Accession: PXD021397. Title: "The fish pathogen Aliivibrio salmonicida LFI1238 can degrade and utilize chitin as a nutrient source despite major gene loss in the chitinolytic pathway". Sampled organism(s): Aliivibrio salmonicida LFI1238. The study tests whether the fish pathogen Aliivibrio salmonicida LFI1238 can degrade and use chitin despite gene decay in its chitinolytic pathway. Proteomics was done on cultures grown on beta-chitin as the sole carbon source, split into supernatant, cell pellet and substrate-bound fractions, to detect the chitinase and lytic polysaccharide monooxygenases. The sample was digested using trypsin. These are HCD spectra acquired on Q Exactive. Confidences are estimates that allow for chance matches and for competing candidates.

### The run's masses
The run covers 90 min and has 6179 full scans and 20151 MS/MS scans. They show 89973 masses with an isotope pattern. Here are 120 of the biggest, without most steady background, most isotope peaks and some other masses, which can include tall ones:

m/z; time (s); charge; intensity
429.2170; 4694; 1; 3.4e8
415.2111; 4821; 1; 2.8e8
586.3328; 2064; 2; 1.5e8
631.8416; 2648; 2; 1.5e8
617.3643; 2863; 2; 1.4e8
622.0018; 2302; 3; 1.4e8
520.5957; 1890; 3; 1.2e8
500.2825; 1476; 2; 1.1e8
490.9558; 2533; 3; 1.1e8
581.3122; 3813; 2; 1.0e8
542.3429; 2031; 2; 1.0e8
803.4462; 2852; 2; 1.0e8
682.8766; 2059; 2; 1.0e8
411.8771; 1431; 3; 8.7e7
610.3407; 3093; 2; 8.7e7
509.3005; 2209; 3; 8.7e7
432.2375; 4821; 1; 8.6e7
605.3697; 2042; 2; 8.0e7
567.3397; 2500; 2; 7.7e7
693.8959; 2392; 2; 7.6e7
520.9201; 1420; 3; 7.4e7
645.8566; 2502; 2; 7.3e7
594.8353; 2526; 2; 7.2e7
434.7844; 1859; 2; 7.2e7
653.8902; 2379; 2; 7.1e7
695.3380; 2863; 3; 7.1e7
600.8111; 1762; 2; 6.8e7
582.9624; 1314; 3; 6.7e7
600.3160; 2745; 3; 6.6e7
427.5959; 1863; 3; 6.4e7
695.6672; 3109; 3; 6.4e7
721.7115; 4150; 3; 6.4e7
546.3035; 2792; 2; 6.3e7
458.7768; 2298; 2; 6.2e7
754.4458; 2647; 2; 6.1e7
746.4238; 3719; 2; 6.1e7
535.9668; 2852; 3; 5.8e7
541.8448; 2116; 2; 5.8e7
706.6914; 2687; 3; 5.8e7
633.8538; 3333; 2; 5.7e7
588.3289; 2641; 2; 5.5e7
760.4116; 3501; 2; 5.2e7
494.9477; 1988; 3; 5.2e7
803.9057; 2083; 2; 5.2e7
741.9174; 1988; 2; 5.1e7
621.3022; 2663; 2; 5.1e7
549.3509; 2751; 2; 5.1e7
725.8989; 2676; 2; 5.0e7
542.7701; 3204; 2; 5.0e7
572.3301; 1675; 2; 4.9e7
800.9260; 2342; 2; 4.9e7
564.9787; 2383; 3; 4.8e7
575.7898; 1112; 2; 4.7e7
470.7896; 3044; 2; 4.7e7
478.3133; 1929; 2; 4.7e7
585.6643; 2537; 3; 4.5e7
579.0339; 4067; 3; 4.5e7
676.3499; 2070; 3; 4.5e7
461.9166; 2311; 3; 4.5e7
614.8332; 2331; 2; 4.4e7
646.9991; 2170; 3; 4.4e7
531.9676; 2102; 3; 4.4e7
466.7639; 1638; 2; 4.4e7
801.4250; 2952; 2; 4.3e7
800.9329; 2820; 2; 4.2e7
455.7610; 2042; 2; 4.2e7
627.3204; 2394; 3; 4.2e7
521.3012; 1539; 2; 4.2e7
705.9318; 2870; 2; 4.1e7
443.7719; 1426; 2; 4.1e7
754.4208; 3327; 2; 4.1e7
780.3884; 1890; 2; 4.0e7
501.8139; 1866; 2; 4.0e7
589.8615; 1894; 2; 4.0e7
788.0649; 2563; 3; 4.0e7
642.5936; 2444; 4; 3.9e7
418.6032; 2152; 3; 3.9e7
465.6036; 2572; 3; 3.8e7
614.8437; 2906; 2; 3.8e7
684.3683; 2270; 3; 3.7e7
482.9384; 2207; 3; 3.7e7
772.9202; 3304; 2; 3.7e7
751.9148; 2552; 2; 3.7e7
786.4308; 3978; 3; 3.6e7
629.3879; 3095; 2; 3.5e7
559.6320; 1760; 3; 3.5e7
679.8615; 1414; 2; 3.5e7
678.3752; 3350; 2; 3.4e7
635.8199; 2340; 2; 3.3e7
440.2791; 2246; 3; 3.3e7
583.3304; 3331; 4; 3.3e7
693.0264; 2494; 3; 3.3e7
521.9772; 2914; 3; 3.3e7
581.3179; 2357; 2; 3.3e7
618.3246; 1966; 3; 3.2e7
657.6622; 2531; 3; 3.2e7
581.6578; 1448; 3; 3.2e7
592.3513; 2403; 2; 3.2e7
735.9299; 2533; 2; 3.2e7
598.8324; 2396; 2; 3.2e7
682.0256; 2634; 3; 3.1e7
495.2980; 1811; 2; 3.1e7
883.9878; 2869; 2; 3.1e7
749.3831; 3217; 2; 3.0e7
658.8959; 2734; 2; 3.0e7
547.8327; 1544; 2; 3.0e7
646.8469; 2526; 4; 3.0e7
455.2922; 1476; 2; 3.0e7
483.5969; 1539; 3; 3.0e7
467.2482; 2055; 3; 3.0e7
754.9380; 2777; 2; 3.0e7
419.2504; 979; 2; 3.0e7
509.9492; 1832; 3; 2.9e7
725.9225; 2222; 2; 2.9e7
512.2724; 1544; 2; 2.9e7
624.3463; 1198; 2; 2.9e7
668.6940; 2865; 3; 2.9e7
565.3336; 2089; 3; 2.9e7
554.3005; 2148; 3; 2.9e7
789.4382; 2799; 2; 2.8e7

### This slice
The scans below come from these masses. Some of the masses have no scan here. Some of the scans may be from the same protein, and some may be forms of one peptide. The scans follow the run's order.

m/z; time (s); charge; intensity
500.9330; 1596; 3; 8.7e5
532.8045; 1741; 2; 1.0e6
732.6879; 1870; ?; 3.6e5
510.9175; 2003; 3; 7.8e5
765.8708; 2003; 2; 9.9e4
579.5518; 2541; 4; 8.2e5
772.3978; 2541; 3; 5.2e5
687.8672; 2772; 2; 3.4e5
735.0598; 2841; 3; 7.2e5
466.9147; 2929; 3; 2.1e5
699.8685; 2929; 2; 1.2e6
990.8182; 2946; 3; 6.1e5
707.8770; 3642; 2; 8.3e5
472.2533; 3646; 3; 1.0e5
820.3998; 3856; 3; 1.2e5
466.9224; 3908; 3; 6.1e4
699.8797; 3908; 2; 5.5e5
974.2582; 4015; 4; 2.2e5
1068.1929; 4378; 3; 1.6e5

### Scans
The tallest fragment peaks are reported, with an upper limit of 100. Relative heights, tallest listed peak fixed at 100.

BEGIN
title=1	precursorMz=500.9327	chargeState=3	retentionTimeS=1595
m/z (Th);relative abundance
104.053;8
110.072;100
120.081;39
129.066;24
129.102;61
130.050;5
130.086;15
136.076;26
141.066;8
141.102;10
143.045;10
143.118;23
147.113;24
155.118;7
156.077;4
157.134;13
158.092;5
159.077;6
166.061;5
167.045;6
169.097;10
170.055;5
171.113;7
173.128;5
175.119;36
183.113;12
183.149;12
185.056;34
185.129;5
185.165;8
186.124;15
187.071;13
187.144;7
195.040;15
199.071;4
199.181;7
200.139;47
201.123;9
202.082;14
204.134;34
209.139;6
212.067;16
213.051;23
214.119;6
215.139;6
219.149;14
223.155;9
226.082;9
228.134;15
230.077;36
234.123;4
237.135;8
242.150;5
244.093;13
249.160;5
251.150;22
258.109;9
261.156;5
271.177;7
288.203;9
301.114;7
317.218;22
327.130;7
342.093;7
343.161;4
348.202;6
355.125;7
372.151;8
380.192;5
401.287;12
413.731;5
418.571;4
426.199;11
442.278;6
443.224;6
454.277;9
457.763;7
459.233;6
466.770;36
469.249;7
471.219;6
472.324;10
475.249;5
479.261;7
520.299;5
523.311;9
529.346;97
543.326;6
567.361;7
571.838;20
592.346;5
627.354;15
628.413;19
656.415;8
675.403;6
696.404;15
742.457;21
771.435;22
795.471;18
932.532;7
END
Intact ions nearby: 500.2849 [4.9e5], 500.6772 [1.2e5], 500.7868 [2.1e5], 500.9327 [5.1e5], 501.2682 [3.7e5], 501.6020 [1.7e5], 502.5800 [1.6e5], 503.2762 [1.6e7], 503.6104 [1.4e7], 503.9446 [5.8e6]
Hits:
#1 DNEPLHVELHLGK 0.99
Source protein: 4-alpha-glucanotransferase (malQ, B6EQ30)
Fragment annotation: imm(H) 110.072, y1-H2O 129.102, b2 230.077, y8 2+ 466.770, y2 204.134, y1 147.113, b2-NH3 213.051, y3 317.218, y10 2+ 571.838, y7 795.471, b2-H2O 212.067, y2-H2O 186.124, y6 696.404, y11-H2O 2+ 627.354, y1-NH3 130.086, a2 202.082, y4 454.277, y9 2+ 523.311, y8-H2O 2+ 457.763, b3-NH3 342.093, y5 567.361, y8 932.532, int(LHVE) 479.261, int(PLH) 348.202, int(ELH) 380.192

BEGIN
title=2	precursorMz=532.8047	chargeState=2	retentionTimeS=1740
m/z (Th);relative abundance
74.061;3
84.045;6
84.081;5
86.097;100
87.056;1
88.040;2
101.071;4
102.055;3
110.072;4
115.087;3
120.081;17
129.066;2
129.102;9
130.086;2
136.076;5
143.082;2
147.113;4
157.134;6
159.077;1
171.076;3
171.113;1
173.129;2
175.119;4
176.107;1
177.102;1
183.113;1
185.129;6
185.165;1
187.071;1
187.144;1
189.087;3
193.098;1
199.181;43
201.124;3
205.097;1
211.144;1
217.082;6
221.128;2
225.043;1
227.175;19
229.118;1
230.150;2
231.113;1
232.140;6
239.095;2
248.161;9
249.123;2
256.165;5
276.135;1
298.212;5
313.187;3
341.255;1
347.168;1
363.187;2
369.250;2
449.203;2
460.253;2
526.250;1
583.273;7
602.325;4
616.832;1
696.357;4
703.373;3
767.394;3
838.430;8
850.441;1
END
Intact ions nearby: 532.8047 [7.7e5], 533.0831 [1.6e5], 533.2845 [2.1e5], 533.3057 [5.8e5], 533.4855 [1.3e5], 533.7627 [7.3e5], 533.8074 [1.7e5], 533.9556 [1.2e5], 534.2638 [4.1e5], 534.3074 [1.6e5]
Hits:
#1 LLAALGYDTK 0.99
Source protein: 4-alpha-glucanotransferase (malQ, B6EQ30)
Fragment annotation: imm(L/I) 86.097, a2 199.181, b2 227.175, y2 248.161, y1-H2O 129.102, y8 838.430, y5 583.273, int(DT) 217.082, int(LA) 185.129, int(LA-CO) 157.134, imm(K-NH3) 84.081, int(LAA) 256.165, b3 298.212, imm(Y) 136.076, y6 696.357, y1 147.113, int(AA-CO) 115.087, y7 767.394, imm(T) 74.061, int(DT-CO) 189.087, int(AALG) 313.187, y1-NH3 130.086, y3 363.187, int(AA) 143.082, b4 369.250, imm(D) 88.040, int(LGYD) 449.203, y2-H2O 230.150, y4 526.250, a4 341.255, int(LG) 171.113

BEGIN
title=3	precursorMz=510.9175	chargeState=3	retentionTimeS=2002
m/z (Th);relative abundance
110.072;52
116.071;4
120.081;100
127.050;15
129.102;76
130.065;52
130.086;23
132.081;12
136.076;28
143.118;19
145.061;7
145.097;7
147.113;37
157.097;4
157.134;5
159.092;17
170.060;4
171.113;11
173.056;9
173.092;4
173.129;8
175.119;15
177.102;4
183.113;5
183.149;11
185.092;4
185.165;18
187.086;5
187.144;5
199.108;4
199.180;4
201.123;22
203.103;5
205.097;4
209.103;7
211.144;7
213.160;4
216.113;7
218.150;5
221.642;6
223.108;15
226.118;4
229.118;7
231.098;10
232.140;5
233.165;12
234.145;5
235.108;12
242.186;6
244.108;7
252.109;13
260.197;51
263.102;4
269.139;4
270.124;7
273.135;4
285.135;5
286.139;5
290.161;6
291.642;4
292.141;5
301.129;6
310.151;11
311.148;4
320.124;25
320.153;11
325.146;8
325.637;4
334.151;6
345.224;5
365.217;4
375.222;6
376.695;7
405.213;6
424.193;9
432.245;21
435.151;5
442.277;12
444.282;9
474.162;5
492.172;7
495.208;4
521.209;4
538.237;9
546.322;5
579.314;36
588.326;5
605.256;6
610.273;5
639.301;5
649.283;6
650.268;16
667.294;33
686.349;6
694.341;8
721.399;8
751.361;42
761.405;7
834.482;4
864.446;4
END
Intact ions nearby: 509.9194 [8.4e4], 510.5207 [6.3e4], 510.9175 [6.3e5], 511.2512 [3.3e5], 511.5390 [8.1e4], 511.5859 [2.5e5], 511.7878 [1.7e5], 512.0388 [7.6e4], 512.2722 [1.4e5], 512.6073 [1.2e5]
Hits:
#1 TAHNWGIGDFGDLK 0.99
Source protein: 4-alpha-glucanotransferase (malQ, B6EQ30)
Fragment annotation: imm(F) 120.081, y1-H2O 129.102, imm(H) 110.072, y2 260.197, y7 751.361, y1 147.113, y5 579.314, b6 667.294, int(GDF) 320.124, y1-NH3 130.086, int(DL-CO) 201.123, y4 432.245, int(GI-CO) 143.118, imm(W) 159.092, b6-NH3 650.268, int(HN) 252.109, int(DF-CO) 235.108, b3 310.151, int(GI) 171.113, int(GD) 173.056, b4 424.193, b6-H2O 2+ 325.146, y6 694.341, int(DL) 229.118, int(GD-CO) 145.061, int(WG) 244.108, a2 145.097, int(WG-CO) 216.113, int(AH) 209.103, y2-H2O 242.186, b6 2+ 334.151, y5 2+ 290.161, y3 375.222, b6-H2O 649.283, int(NW) 301.129, int(IGD) 286.139, b3-H2O 292.141, a6 639.301, int(DFGD) 435.151, b5 610.273, int(FG-CO) 177.102, b2 173.092, int(HNWG) 495.208, int(DF) 263.102, int(FG) 205.097, y8 864.446, b6-NH3 2+ 325.637, int(NW-CO) 273.135

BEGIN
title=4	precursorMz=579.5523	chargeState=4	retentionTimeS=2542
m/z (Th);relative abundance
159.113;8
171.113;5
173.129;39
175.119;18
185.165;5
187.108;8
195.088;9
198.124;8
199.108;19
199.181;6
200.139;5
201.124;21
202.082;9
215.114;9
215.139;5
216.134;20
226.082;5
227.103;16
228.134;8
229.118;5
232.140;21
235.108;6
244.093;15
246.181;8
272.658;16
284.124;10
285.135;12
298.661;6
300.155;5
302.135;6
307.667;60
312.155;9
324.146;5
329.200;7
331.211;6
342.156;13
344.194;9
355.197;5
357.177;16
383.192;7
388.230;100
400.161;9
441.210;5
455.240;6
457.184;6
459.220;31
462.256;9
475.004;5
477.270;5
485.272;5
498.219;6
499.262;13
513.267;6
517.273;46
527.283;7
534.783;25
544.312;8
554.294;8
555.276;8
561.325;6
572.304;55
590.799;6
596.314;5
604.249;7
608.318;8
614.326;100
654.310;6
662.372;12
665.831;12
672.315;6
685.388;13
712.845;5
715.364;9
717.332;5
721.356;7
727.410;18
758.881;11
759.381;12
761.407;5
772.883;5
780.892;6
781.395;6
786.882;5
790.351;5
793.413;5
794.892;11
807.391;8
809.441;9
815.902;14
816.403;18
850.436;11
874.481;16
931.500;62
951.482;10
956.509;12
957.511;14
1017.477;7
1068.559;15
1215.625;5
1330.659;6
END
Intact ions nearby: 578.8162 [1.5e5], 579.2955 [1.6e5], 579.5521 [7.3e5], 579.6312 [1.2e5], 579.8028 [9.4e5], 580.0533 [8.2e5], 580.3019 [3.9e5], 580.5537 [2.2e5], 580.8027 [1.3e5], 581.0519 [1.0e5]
Hits:
#1 SKQDILNSVDFHGFLPEGVGR 0.99
Source protein: 4-alpha-glucanotransferase (malQ, B6EQ30)
Fragment annotation: y4 388.230, y6 614.326, y9 931.500, y6 2+ 307.667, b5 572.304, y5 517.273, b4 459.220, y10 2+ 534.783, int(DI-CO) 201.124, y2 232.140, b2 216.134, b2-NH3 199.108, y15 2+ isotope 816.403, y7 727.410, y1 175.119, y8 874.481, int(QDI) 357.177, int(PE) 227.103, y10 1068.559, int(QD) 244.093, y15 2+ 815.902, b6 685.388, int(FHG) 342.156, y5-H2O 499.262, int(FH) 285.135, y14 2+ isotope 759.381, y12 2+ 665.831, y14 2+ 758.881, b14 2+ 794.892, int(PEG) 284.124, int(HG) 195.088, int(DFH) 400.161, y13 2+ 715.364, y2-NH3 215.114, int(NS) 202.082, b3 344.194, int(LN) 228.134, int(SV-CO) 159.113, a5 544.312, y11 2+ 608.318, b2-H2O 198.124, b5-NH3 555.276, y15-NH3 2+ 807.391, int(SV) 187.108, b5-H2O 554.294, int(PEGV) 383.192, b13 2+ 721.356, int(SVD) 302.135, y3 331.211, y6-H2O 2+ 298.661, y12 1330.659, int(DFHG) 457.184, int(HGFL) 455.240, int(DI) 229.118, int(LN-CO) 200.139, b13-NH3 2+ 712.845, b4-H2O 441.210, y11 1215.625, int(KQDI) 485.272, y6-H2O 596.314

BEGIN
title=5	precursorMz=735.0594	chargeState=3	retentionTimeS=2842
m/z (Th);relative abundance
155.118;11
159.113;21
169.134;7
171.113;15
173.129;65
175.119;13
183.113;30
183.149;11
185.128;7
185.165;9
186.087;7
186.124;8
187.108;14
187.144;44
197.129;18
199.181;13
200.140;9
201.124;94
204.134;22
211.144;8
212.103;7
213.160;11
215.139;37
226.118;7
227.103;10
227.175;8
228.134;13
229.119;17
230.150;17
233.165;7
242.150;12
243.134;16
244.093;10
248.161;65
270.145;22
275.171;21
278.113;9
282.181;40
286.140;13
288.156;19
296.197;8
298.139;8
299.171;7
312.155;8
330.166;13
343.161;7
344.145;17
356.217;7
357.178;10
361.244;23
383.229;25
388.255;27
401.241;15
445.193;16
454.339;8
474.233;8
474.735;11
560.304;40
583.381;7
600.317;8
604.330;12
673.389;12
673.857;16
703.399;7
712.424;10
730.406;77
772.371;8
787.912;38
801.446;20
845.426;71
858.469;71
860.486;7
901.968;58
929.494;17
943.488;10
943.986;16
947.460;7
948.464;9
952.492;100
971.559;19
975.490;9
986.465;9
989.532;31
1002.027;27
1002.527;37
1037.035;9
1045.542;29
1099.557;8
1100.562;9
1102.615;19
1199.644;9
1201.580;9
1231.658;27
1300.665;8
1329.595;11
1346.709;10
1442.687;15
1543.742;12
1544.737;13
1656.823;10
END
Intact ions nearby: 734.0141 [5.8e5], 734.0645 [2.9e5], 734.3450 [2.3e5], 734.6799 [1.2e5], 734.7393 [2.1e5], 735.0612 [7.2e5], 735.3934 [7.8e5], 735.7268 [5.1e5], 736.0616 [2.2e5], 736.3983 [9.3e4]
Hits:
#1 LSVTLDDIFNRPEVNELTK 0.99
Source protein: 4-alpha-glucanotransferase (malQ, B6EQ30)
Fragment annotation: y16 2+ 952.492, b2 201.124, y12 2+ 730.406, y14 2+ 845.426, a2 173.129, y2 248.161, y15 2+ 901.968, int(TL-CO) 187.144, b3-H2O 282.181, y13 2+ 787.912, int(TL) 215.139, y17 2+ isotope 1002.527, b2-H2O 183.113, y18 2+ 1045.542, y17 2+ 1002.027, b4-H2O 383.229, y3 361.244, int(SVT-H2O) 270.145, int(SV-CO) 159.113, int(SVT) 288.156, int(TL-H2O) 197.129, y2-H2O 230.150, y8 929.494, int(LD) 229.119, int(LDD) 344.145, int(EL) 243.134, y16-NH3 2+ 943.986, int(TLDD) 445.193, y11 2+ 673.857, b4 401.241, int(SV) 187.108, int(TLD) 330.166, y5 604.330, int(NE) 244.093, int(PE) 227.103, y11 1346.709, int(NEL) 357.178, y16-H2O 2+ 943.488, b10-H2O 1100.562, y18-NH3 2+ 1037.035, y10 1199.644, y10 2+ 600.317, int(TLD-H2O) 312.155, int(EVN) 343.161, y6 703.399

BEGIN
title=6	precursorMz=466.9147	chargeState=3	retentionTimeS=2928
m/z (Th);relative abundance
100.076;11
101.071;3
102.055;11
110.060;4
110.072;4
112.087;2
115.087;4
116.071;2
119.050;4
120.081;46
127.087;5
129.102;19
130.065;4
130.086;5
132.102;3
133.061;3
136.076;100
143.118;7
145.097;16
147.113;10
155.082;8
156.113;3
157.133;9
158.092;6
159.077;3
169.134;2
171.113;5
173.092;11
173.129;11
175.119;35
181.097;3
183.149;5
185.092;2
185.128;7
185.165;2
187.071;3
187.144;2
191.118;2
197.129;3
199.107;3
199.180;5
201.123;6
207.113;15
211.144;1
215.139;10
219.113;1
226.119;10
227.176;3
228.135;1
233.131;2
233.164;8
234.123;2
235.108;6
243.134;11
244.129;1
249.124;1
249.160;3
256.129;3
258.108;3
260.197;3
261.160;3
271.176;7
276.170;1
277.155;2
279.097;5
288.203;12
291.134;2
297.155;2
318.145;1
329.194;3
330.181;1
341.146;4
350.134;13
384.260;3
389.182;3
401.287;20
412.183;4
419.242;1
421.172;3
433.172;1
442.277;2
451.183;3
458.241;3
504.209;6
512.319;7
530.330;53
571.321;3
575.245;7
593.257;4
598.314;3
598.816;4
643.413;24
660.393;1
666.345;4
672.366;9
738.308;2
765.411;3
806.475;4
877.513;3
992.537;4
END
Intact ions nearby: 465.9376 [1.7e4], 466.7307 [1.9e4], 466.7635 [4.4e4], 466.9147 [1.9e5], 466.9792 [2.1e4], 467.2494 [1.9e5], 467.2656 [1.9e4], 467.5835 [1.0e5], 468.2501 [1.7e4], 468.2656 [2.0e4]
Hits:
#1 ATAYDAYIELLR 0.99
Source protein: 4-alpha-glucanotransferase (malQ, B6EQ30)
Fragment annotation: imm(Y) 136.076, y4 530.330, y1 175.119, y5 643.413, y3 401.287, a2 145.097, int(AY-CO) 207.113, int(AYD) 350.134, y2 288.203, b2 173.092, imm(E) 102.055, int(IE) 243.134, int(IE-CO) 215.139, b3-H2O 226.119, b2-H2O 155.082, y4-H2O 512.319, y2-NH3 271.176, b6-H2O 575.245, b5-H2O 504.209, int(AY) 235.108, y1-NH3 158.092, int(LL-CO) 199.180, int(YD) 279.097, y8 992.537, b6 593.257, y6 806.475, int(YI-CO) 249.160, int(AYDA) 421.172, y7 877.513, b4-H2O 389.182, y3-NH3 384.260, int(LL) 227.176, int(DA-CO) 159.077, int(TAYD) 451.183, int(DA) 187.071, b7-H2O 738.308, imm(R-NH3) 112.087, int(YI) 277.155, b3 244.129

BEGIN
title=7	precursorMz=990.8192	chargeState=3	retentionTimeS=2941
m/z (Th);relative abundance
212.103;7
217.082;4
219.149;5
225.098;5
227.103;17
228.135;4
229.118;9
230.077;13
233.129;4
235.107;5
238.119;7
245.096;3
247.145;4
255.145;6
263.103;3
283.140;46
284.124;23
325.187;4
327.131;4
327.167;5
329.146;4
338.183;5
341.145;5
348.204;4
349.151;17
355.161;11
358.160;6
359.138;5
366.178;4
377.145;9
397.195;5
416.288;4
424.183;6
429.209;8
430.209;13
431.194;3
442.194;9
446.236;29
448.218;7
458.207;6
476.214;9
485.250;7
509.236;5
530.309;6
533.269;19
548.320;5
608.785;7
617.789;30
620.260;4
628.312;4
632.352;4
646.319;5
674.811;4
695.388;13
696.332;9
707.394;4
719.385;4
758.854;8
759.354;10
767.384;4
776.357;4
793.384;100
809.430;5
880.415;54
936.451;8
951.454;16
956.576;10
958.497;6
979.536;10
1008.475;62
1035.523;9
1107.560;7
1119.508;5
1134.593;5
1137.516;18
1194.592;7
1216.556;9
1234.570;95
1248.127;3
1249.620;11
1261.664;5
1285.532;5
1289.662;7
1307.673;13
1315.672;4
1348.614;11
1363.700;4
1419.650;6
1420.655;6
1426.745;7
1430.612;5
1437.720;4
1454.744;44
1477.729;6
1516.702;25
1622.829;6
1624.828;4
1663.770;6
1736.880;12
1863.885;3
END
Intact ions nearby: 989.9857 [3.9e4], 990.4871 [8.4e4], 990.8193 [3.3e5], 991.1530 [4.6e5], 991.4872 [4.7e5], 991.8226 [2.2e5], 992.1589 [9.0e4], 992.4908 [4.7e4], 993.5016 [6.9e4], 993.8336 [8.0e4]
Hits:
#1 GGDFVGLNPIHSLFPANPEGASPYSPSSR 0.99
Source protein: 4-alpha-glucanotransferase (malQ, B6EQ30)
Fragment annotation: y7 793.384, y12 1234.570, y10 1008.475, y8 880.415, int(PAN) 283.140, b14 1454.744, y12 2+ 617.789, y4 446.236, y15 1516.702, int(PEG) 284.124, y5 533.269, y11 1137.516, int(PE) 227.103, a4 349.151, y9 951.454, b13 1307.673, b3 230.077, int(FPAN) 430.209, int(PIHSLF) 695.388, b17 1736.880, y13 1348.614, int(PEGA) 355.161, y15 2+ isotope 759.354, b4 377.145, y12-H2O 1216.556, int(PEGAS) 442.194, b5 476.214, y6 696.332, y4-NH3 429.209, y15 2+ 758.854, y12-H2O 2+ 608.785, int(HSLF) 485.250, b11 1107.560, b13-H2O 1289.662, b12 1194.592, int(NP) 212.103, a5 448.218, a14 1426.745, y14 isotope 1420.655, y14 1419.650, b5-H2O 458.207, b16 1622.829, y16 1663.770, int(PANPE) 509.236, y11-H2O 1119.508, int(FV-CO) 219.149, int(PIHSL) 548.320, int(NPE) 341.145, int(IHS) 338.183, int(HS) 225.098, int(DF-CO) 235.107, b4-H2O 359.138, y7 2+ 397.195, b7 646.319, b14-NH3 1437.720, y7-NH3 776.357, int(LNP) 325.187, int(PIH) 348.204, int(FV) 247.145, int(LN) 228.135, b7-H2O 628.312, y13 2+ 674.811, y24 2+ 1248.127, int(DF) 263.103, y18 1863.885

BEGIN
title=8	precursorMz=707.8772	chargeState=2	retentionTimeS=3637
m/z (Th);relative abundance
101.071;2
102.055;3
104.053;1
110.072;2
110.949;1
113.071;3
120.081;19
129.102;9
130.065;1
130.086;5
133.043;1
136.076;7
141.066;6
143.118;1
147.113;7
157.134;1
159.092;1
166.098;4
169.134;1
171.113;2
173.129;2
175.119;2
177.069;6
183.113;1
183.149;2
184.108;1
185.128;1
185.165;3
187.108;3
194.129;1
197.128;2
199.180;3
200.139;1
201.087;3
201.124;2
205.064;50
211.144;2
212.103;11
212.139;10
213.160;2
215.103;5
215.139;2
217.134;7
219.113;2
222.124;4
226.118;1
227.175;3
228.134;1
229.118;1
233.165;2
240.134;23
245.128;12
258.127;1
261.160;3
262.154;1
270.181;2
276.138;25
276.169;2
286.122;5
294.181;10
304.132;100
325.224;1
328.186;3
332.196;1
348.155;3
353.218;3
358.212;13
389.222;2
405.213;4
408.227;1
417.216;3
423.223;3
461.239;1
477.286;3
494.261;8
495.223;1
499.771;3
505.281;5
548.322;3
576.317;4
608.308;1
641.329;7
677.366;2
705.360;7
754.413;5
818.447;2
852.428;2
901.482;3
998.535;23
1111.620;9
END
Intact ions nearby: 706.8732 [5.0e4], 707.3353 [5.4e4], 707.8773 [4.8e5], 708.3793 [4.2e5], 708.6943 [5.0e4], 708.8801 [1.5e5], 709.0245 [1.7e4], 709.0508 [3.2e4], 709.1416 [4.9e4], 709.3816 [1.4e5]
Hits:
#1 M[Oxidation]GVLPFLFAEFK 0.99
Source protein: 4-alpha-glucanotransferase (malQ, B6EQ30)
Fragment annotation: b3 304.132, b2 205.064, a3 276.138, y8 998.535, b3-CH4SO 240.134, imm(F) 120.081, int(LPF) 358.212, int(PF) 245.128, y2 294.181, y9 1111.620, y1-H2O 129.102, y4 494.261, int(PF-CO) 217.134, int(PFLFAE) 705.360, y5 641.329, y1 147.113, b2-CH4SO 141.066, a2 177.069, y6 754.413, y1-NH3 130.086, b3-H2O 286.122, int(PFLF) 505.281, y3-H2O 405.213, int(PFLFA) 576.317, int(VL-CO) 185.165, b4 417.216, b4-CH4SO 353.218, int(FAE) 348.155, int(FL) 261.160, y7 901.482, int(AE) 201.087, y3 423.223, y8 2+ 499.771, imm(E) 102.055, int(FL-CO) 233.165, int(LP-CO) 183.149, int(GVL) 270.181, a4 389.222, y2-H2O 276.169, int(LP) 211.144, int(VL) 213.160, int(FA) 219.113, imm(M) 104.053, int(LFA) 332.196, int(FAEF) 495.223, int(LFAE) 461.239, int(FLF) 408.227

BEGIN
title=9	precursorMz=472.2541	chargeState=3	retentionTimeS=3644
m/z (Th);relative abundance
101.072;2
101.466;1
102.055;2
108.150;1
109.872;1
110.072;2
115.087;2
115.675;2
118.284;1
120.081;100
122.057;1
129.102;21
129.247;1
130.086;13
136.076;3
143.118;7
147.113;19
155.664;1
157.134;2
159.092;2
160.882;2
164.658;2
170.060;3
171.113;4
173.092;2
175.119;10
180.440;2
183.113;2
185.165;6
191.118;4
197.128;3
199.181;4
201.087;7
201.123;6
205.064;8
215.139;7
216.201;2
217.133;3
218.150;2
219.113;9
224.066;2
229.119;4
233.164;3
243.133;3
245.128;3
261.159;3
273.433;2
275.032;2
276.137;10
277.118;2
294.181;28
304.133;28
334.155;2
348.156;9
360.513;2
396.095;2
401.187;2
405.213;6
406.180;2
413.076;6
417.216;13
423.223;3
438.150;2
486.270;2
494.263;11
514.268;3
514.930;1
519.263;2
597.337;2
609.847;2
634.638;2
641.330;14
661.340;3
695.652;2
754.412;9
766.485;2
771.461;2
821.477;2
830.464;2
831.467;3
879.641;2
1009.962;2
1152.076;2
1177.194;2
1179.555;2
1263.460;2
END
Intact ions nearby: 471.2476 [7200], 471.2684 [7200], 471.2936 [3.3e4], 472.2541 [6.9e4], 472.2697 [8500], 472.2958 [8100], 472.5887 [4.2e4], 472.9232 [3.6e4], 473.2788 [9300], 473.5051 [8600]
The same neutral mass as scan 8, at another charge and at about the same time. Recurring here: scan 8's b3, b4, y1, y2, y3, y4, y5 and y6.
Hits:
#1 M[Oxidation]GVLPFLFAEFK 0.99
Source protein: 4-alpha-glucanotransferase (malQ, B6EQ30)
Fragment annotation: imm(F) 120.081, y2 294.181, b3 304.133, y1-H2O 129.102, y1 147.113, y5 641.330, b4 417.216, y1-NH3 130.086, y4 494.263, a3 276.137, int(FA) 219.113, int(FAE) 348.156, y6 754.412, b2 205.064, int(AE) 201.087, y3-H2O 405.213, int(FA-CO) 191.118, b5 514.268, int(FL-CO) 233.164, y3 423.223, int(PF) 245.128, b6 661.340, int(FL) 261.159, int(PF-CO) 217.133, int(EF) 277.118, int(AE-CO) 173.092, y10-NH3 2+ 597.337, imm(E) 102.055

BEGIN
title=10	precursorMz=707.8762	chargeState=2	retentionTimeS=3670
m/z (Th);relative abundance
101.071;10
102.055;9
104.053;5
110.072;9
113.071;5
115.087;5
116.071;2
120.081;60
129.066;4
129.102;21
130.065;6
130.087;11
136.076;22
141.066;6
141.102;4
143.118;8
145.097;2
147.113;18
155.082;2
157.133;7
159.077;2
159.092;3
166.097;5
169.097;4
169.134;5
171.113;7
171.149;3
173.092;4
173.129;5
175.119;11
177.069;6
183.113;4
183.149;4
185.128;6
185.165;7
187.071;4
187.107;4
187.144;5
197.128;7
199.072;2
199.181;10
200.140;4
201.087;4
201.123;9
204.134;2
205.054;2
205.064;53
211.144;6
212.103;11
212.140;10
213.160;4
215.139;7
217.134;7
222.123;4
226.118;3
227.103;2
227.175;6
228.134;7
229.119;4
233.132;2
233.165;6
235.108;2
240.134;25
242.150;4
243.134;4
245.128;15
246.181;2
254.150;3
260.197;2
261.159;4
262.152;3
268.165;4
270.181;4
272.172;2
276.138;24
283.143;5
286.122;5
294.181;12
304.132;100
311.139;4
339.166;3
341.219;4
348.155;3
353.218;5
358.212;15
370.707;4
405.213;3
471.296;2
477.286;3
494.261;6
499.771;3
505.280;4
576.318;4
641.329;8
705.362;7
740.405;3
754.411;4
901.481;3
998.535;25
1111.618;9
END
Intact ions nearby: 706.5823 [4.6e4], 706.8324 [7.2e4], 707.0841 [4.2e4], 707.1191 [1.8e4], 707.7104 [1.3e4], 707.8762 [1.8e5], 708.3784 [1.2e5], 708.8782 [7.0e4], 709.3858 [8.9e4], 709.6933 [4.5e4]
Same precursor as scan 8. The peaks in common include scan 8's y2, y4, y5, y6, y7, y8, y8 2+ and y9.
Hits:
#1 M[Oxidation]GVLPFLFAEFK 0.99
Source protein: 4-alpha-glucanotransferase (malQ, B6EQ30)
Fragment annotation: b3 304.132, imm(F) 120.081, b2 205.064, y8 998.535, b3-CH4SO 240.134, a3 276.138, y1-H2O 129.102, y1 147.113, int(PF) 245.128, int(LPF) 358.212, y2 294.181, y1-NH3 130.087, imm(E) 102.055, y9 1111.618, y5 641.329, int(VL-CO) 185.165, int(PF-CO) 217.134, int(PFLFAE) 705.362, b2-CH4SO 141.066, a2 177.069, y4 494.261, int(FL-CO) 233.165, int(LP) 211.144, imm(M) 104.053, b4-CH4SO 353.218, b3-H2O 286.122, int(PFLF) 505.280, int(GVL) 270.181, int(VL) 213.160, int(AE) 201.087, int(FL) 261.159, int(PFLFA) 576.318, int(AE-CO) 173.092, int(LP-CO) 183.149, y6 754.411, y8 2+ 499.771, int(FAE) 348.155, y7 901.481, y3-H2O 405.213, int(LPFL) 471.296

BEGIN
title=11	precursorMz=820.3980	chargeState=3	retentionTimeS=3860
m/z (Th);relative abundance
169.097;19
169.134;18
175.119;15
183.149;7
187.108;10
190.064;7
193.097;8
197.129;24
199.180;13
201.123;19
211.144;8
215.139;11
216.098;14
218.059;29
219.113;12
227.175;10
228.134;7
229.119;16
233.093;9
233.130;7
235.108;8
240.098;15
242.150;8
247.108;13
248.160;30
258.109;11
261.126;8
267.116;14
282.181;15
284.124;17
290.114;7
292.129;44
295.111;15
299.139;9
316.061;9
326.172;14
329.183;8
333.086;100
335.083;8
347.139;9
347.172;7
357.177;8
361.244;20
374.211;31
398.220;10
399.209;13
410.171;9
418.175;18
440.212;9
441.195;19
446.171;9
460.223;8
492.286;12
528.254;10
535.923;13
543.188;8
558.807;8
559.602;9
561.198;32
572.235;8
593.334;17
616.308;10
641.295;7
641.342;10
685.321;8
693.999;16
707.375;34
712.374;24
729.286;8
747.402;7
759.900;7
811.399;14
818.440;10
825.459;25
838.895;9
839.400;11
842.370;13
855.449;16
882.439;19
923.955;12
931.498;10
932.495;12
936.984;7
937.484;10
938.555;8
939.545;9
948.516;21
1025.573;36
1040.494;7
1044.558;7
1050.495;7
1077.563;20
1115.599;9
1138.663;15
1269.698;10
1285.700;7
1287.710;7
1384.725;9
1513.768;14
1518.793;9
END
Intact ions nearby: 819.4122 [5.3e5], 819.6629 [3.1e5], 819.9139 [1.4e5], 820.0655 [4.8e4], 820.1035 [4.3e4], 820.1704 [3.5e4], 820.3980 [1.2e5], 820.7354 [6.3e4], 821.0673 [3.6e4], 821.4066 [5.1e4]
Hits:
#1 GAYMYYPVEDMLSILALESHR at M+1 0.99
Source protein: 4-alpha-glucanotransferase (malQ, B6EQ30)
Fragment annotation: b3 292.129, y9 1025.573, y7 825.459, y6 712.374, y15 2+ 855.449, y10 1138.663, y1 175.119, y13 1513.768, y3 399.209, y4 528.254, y11 1269.698, y16 2+ isotope 937.484, y5 641.342, y12 1384.725, y16 2+ 936.984

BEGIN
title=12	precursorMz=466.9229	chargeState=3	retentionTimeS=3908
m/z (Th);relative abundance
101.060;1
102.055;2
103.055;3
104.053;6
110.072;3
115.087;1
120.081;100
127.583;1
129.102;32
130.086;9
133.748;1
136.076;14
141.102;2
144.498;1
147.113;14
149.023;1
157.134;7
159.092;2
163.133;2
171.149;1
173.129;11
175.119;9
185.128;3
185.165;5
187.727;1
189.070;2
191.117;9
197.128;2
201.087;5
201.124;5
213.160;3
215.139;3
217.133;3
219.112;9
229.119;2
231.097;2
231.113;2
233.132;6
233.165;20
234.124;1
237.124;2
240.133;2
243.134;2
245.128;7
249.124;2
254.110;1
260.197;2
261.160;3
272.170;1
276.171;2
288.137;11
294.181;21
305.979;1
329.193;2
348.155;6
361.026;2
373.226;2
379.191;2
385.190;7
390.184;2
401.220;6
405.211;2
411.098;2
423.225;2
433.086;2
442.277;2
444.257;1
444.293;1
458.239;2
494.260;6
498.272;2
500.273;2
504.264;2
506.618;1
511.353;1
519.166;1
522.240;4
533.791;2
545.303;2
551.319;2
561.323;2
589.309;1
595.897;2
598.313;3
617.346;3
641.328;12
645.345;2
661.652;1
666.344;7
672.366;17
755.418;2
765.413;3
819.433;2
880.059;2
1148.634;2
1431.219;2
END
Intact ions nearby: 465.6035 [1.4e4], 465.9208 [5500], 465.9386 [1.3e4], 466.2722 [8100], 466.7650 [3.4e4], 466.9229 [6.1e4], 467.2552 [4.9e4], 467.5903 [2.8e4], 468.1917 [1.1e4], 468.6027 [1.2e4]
Compared with scan 10, the neutral mass is about 15.99 Da lighter. Shared peaks include that scan's y1, y2, y4 and y5. Shifted by that mass: that scan's b2 to 189.070, b3 to 288.137.
Hits:
#1 MGVLPFLFAEFK 0.99
Source protein: 4-alpha-glucanotransferase (malQ, B6EQ30)
Fragment annotation: imm(F) 120.081, y1-H2O 129.102, y2 294.181, y1 147.113, y5 641.328, b3 288.137, y1-NH3 130.086, y4 494.260, b4 401.220, int(FAE) 348.155, imm(M) 104.053, a6 617.346, imm(E) 102.055, b5 498.272, y3 423.225, b6 645.345, y3-H2O 405.211, a4 373.226, b2 189.070, y2-H2O 276.171

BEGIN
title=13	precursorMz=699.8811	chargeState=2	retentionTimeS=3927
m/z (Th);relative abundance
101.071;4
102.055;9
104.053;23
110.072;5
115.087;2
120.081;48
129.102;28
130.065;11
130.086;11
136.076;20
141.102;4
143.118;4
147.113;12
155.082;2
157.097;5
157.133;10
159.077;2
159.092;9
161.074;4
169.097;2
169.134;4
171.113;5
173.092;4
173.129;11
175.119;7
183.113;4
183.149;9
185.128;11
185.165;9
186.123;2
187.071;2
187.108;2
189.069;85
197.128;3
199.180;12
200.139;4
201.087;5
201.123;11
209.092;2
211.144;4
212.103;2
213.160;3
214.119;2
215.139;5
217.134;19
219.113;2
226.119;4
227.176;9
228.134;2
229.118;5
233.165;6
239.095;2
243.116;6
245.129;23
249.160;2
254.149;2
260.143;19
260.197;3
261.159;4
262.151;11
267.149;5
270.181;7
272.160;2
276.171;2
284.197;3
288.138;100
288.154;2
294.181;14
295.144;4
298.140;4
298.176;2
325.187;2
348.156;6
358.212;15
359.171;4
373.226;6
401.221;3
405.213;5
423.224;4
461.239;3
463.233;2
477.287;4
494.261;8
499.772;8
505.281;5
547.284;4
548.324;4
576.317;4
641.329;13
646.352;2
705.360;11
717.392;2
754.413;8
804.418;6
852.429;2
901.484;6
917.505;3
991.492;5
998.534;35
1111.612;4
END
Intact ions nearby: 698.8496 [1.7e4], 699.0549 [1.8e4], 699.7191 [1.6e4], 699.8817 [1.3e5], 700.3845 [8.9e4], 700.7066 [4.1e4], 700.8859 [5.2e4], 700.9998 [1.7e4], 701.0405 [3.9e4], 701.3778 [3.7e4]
Same neutral mass as scan 12, at another charge and at about the same time. The peaks in common include scan 12's b2, b3, b4, y1, y2, y3, y4 and y5.
Hits:
#1 MGVLPFLFAEFK 0.99
Source protein: 4-alpha-glucanotransferase (malQ, B6EQ30)
Fragment annotation: b3 288.138, b2 189.069, imm(F) 120.081, y8 998.534, y1-H2O 129.102, int(PF) 245.129, imm(M) 104.053, a3 260.143, int(PF-CO) 217.134, int(LPF) 358.212, y2 294.181, y5 641.329, y1 147.113, int(PFLFAE) 705.360, y1-NH3 130.086, int(VL-CO) 185.165, imm(E) 102.055, int(LP-CO) 183.149, y4 494.261, y6 754.413, y8 2+ 499.772, int(GVL) 270.181, y7 901.484, int(FAE) 348.156, a4 373.226, int(FL-CO) 233.165, int(PFLF) 505.281, y3-H2O 405.213, int(AE) 201.087, int(GV) 157.097, a2 161.074, y3 423.224, int(AE-CO) 173.092, int(LP) 211.144, int(PFLFA) 576.317, int(FL) 261.159, y9 1111.612, int(VL) 213.160, b4 401.221, int(LFAE) 461.239, int(FA) 219.113, y2-H2O 276.171

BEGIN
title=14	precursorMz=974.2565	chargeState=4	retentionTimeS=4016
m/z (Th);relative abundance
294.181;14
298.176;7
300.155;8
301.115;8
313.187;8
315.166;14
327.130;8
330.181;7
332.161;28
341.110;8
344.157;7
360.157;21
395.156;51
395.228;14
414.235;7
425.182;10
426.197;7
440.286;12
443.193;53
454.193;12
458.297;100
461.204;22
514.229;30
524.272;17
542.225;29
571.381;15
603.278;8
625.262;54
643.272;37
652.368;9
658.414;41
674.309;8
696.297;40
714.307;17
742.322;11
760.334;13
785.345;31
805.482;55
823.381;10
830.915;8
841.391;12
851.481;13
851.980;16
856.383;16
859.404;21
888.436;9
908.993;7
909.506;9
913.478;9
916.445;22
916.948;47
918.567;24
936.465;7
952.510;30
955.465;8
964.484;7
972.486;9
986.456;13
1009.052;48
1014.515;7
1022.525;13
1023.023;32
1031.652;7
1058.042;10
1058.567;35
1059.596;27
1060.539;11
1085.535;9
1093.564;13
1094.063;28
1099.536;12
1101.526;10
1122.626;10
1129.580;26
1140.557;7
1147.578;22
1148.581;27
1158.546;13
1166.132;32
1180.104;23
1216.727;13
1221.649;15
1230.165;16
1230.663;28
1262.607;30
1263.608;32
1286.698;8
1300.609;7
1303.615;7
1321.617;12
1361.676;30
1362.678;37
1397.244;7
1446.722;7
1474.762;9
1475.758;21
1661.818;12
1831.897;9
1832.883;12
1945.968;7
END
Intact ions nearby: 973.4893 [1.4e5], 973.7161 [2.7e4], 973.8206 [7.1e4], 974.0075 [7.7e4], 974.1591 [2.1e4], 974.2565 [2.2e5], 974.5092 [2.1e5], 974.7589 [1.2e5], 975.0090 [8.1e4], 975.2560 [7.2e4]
Hits:
#1 LTTEEGEVLEGYLQSQVISDDRVDGGALLFSLPTLK at M+1 0.95
Source protein: 4-alpha-glucanotransferase (malQ, B6EQ30)
Fragment annotation: y4 458.297, y7 805.482, y19 2+ 1009.052, y6 658.414, y22 2+ 1166.132, y18 2+ 952.510, y23 2+ isotope 1230.663, y8 918.567, b8 859.404, y16 2+ isotope 851.980, y23 2+ 1230.165, y5 571.381, y23-NH3 2+ 1221.649, int(SQV) 315.166, y12 1216.727, y16 2+ 851.481, b7 760.334, b11 1158.546, b8-H2O 841.391, b31 2+ 1661.818, b12 1321.617, y4-H2O 440.286, b7-H2O 742.322, b10 1101.526, b9 972.486, int(LEG) 300.155, int(DGGA) 301.115, y24 2+ 1286.698, b3-H2O 298.176, y9 1031.652, int(QSQ) 344.157, b12-H2O 1303.615, y17 2+ 908.993

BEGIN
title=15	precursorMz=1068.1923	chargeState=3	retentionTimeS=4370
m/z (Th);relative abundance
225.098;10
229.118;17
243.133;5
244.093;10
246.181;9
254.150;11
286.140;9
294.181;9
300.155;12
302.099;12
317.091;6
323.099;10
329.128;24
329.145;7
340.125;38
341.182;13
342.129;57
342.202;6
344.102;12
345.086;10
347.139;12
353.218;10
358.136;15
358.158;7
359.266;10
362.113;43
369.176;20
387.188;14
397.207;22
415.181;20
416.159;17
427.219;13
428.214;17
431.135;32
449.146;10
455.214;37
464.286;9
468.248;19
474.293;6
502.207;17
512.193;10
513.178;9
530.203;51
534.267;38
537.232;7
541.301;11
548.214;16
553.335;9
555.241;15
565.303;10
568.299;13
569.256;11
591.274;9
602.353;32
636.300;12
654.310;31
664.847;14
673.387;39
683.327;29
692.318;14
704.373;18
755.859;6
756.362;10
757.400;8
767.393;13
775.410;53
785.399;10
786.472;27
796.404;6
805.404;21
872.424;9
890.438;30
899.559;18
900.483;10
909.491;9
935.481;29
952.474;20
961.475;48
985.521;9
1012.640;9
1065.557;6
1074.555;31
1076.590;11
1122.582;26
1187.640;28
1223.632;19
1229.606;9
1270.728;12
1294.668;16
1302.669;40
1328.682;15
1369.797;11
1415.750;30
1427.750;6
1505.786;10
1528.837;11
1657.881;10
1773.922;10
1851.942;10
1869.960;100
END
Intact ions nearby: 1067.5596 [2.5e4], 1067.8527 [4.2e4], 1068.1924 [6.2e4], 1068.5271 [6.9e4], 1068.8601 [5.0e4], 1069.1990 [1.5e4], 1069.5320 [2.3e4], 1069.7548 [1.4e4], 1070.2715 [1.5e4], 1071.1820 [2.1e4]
Hits:
#1 NSC[Carbamidomethyl]SVIGEDLGTVPDEIIDLLADAGIHSYK at M+1 0.99
Source protein: 4-alpha-glucanotransferase (malQ, B6EQ30)
Fragment annotation: y17 1869.960, int(PDE) 342.129, y7 775.410, b5-H2O 530.203, y9 961.475, b3 362.113, y12 1302.669, y4 534.267, int(PDEI) 455.214, b4-H2O 431.135, y10 1074.555, y8 890.438, y13 1415.750, y17 2+ 935.481, int(PDEIID) 683.327, y11 1187.640, int(C[Carbamidomethyl]SV-H2O) 329.128, y3 397.207, int(IGED) 415.181, y6 704.373, b5 548.214, int(DLGT) 387.188, int(PDEII) 568.299, int(IGE) 300.155, int(GED) 302.099, int(C[Carbamidomethyl]SV) 347.139, b3-H2O 344.102, y14 1528.837, b4 449.146, y17-H2O 1851.942, int(DAG) 244.093, b3-NH3 345.086, y15 1657.881, y8-H2O 872.424, int(DLG) 286.140, y7-H2O 757.400, int(EDL) 358.158, int(IID) 342.202

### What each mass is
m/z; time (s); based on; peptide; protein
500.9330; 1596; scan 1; DNEPLHVELHLGK; malQ
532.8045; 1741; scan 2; LLAALGYDTK; malQ
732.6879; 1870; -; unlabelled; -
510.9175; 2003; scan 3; TAHNWGIGDFGDLK; malQ
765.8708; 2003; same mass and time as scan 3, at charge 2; TAHNWGIGDFGDLK; malQ
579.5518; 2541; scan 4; SKQDILNSVDFHGFLPEGVGR; malQ
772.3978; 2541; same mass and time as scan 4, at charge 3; SKQDILNSVDFHGFLPEGVGR; malQ
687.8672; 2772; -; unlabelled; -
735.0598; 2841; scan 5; LSVTLDDIFNRPEVNELTK; malQ
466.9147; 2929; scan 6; ATAYDAYIELLR; malQ
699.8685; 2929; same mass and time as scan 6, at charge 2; ATAYDAYIELLR; malQ
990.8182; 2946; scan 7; GGDFVGLNPIHSLFPANPEGASPYSPSSR; malQ
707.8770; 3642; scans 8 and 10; M[Oxidation]GVLPFLFAEFK; malQ
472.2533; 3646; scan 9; M[Oxidation]GVLPFLFAEFK; malQ
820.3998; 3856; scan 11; GAYMYYPVEDMLSILALESHR at M+1; malQ
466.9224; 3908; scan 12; MGVLPFLFAEFK; malQ
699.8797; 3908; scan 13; MGVLPFLFAEFK; malQ
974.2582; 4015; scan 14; LTTEEGEVLEGYLQSQVISDDRVDGGALLFSLPTLK at M+1; malQ
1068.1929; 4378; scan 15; NSC[Carbamidomethyl]SVIGEDLGTVPDEIIDLLADAGIHSYK at M+1; malQ

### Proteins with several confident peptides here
- Scans 1, 2, 3, 4, 5, 6, 7, 8, 9, 10, 11, 12, 13, 14 and 15: 11 peptides of 4-alpha-glucanotransferase (malQ, B6EQ30). These scans cover residues 39-48, 74-86, 97-132, 184-197, 207-235, 289-300, 458-469, 501-551, 619-639 and 696-714 of its 726 residues.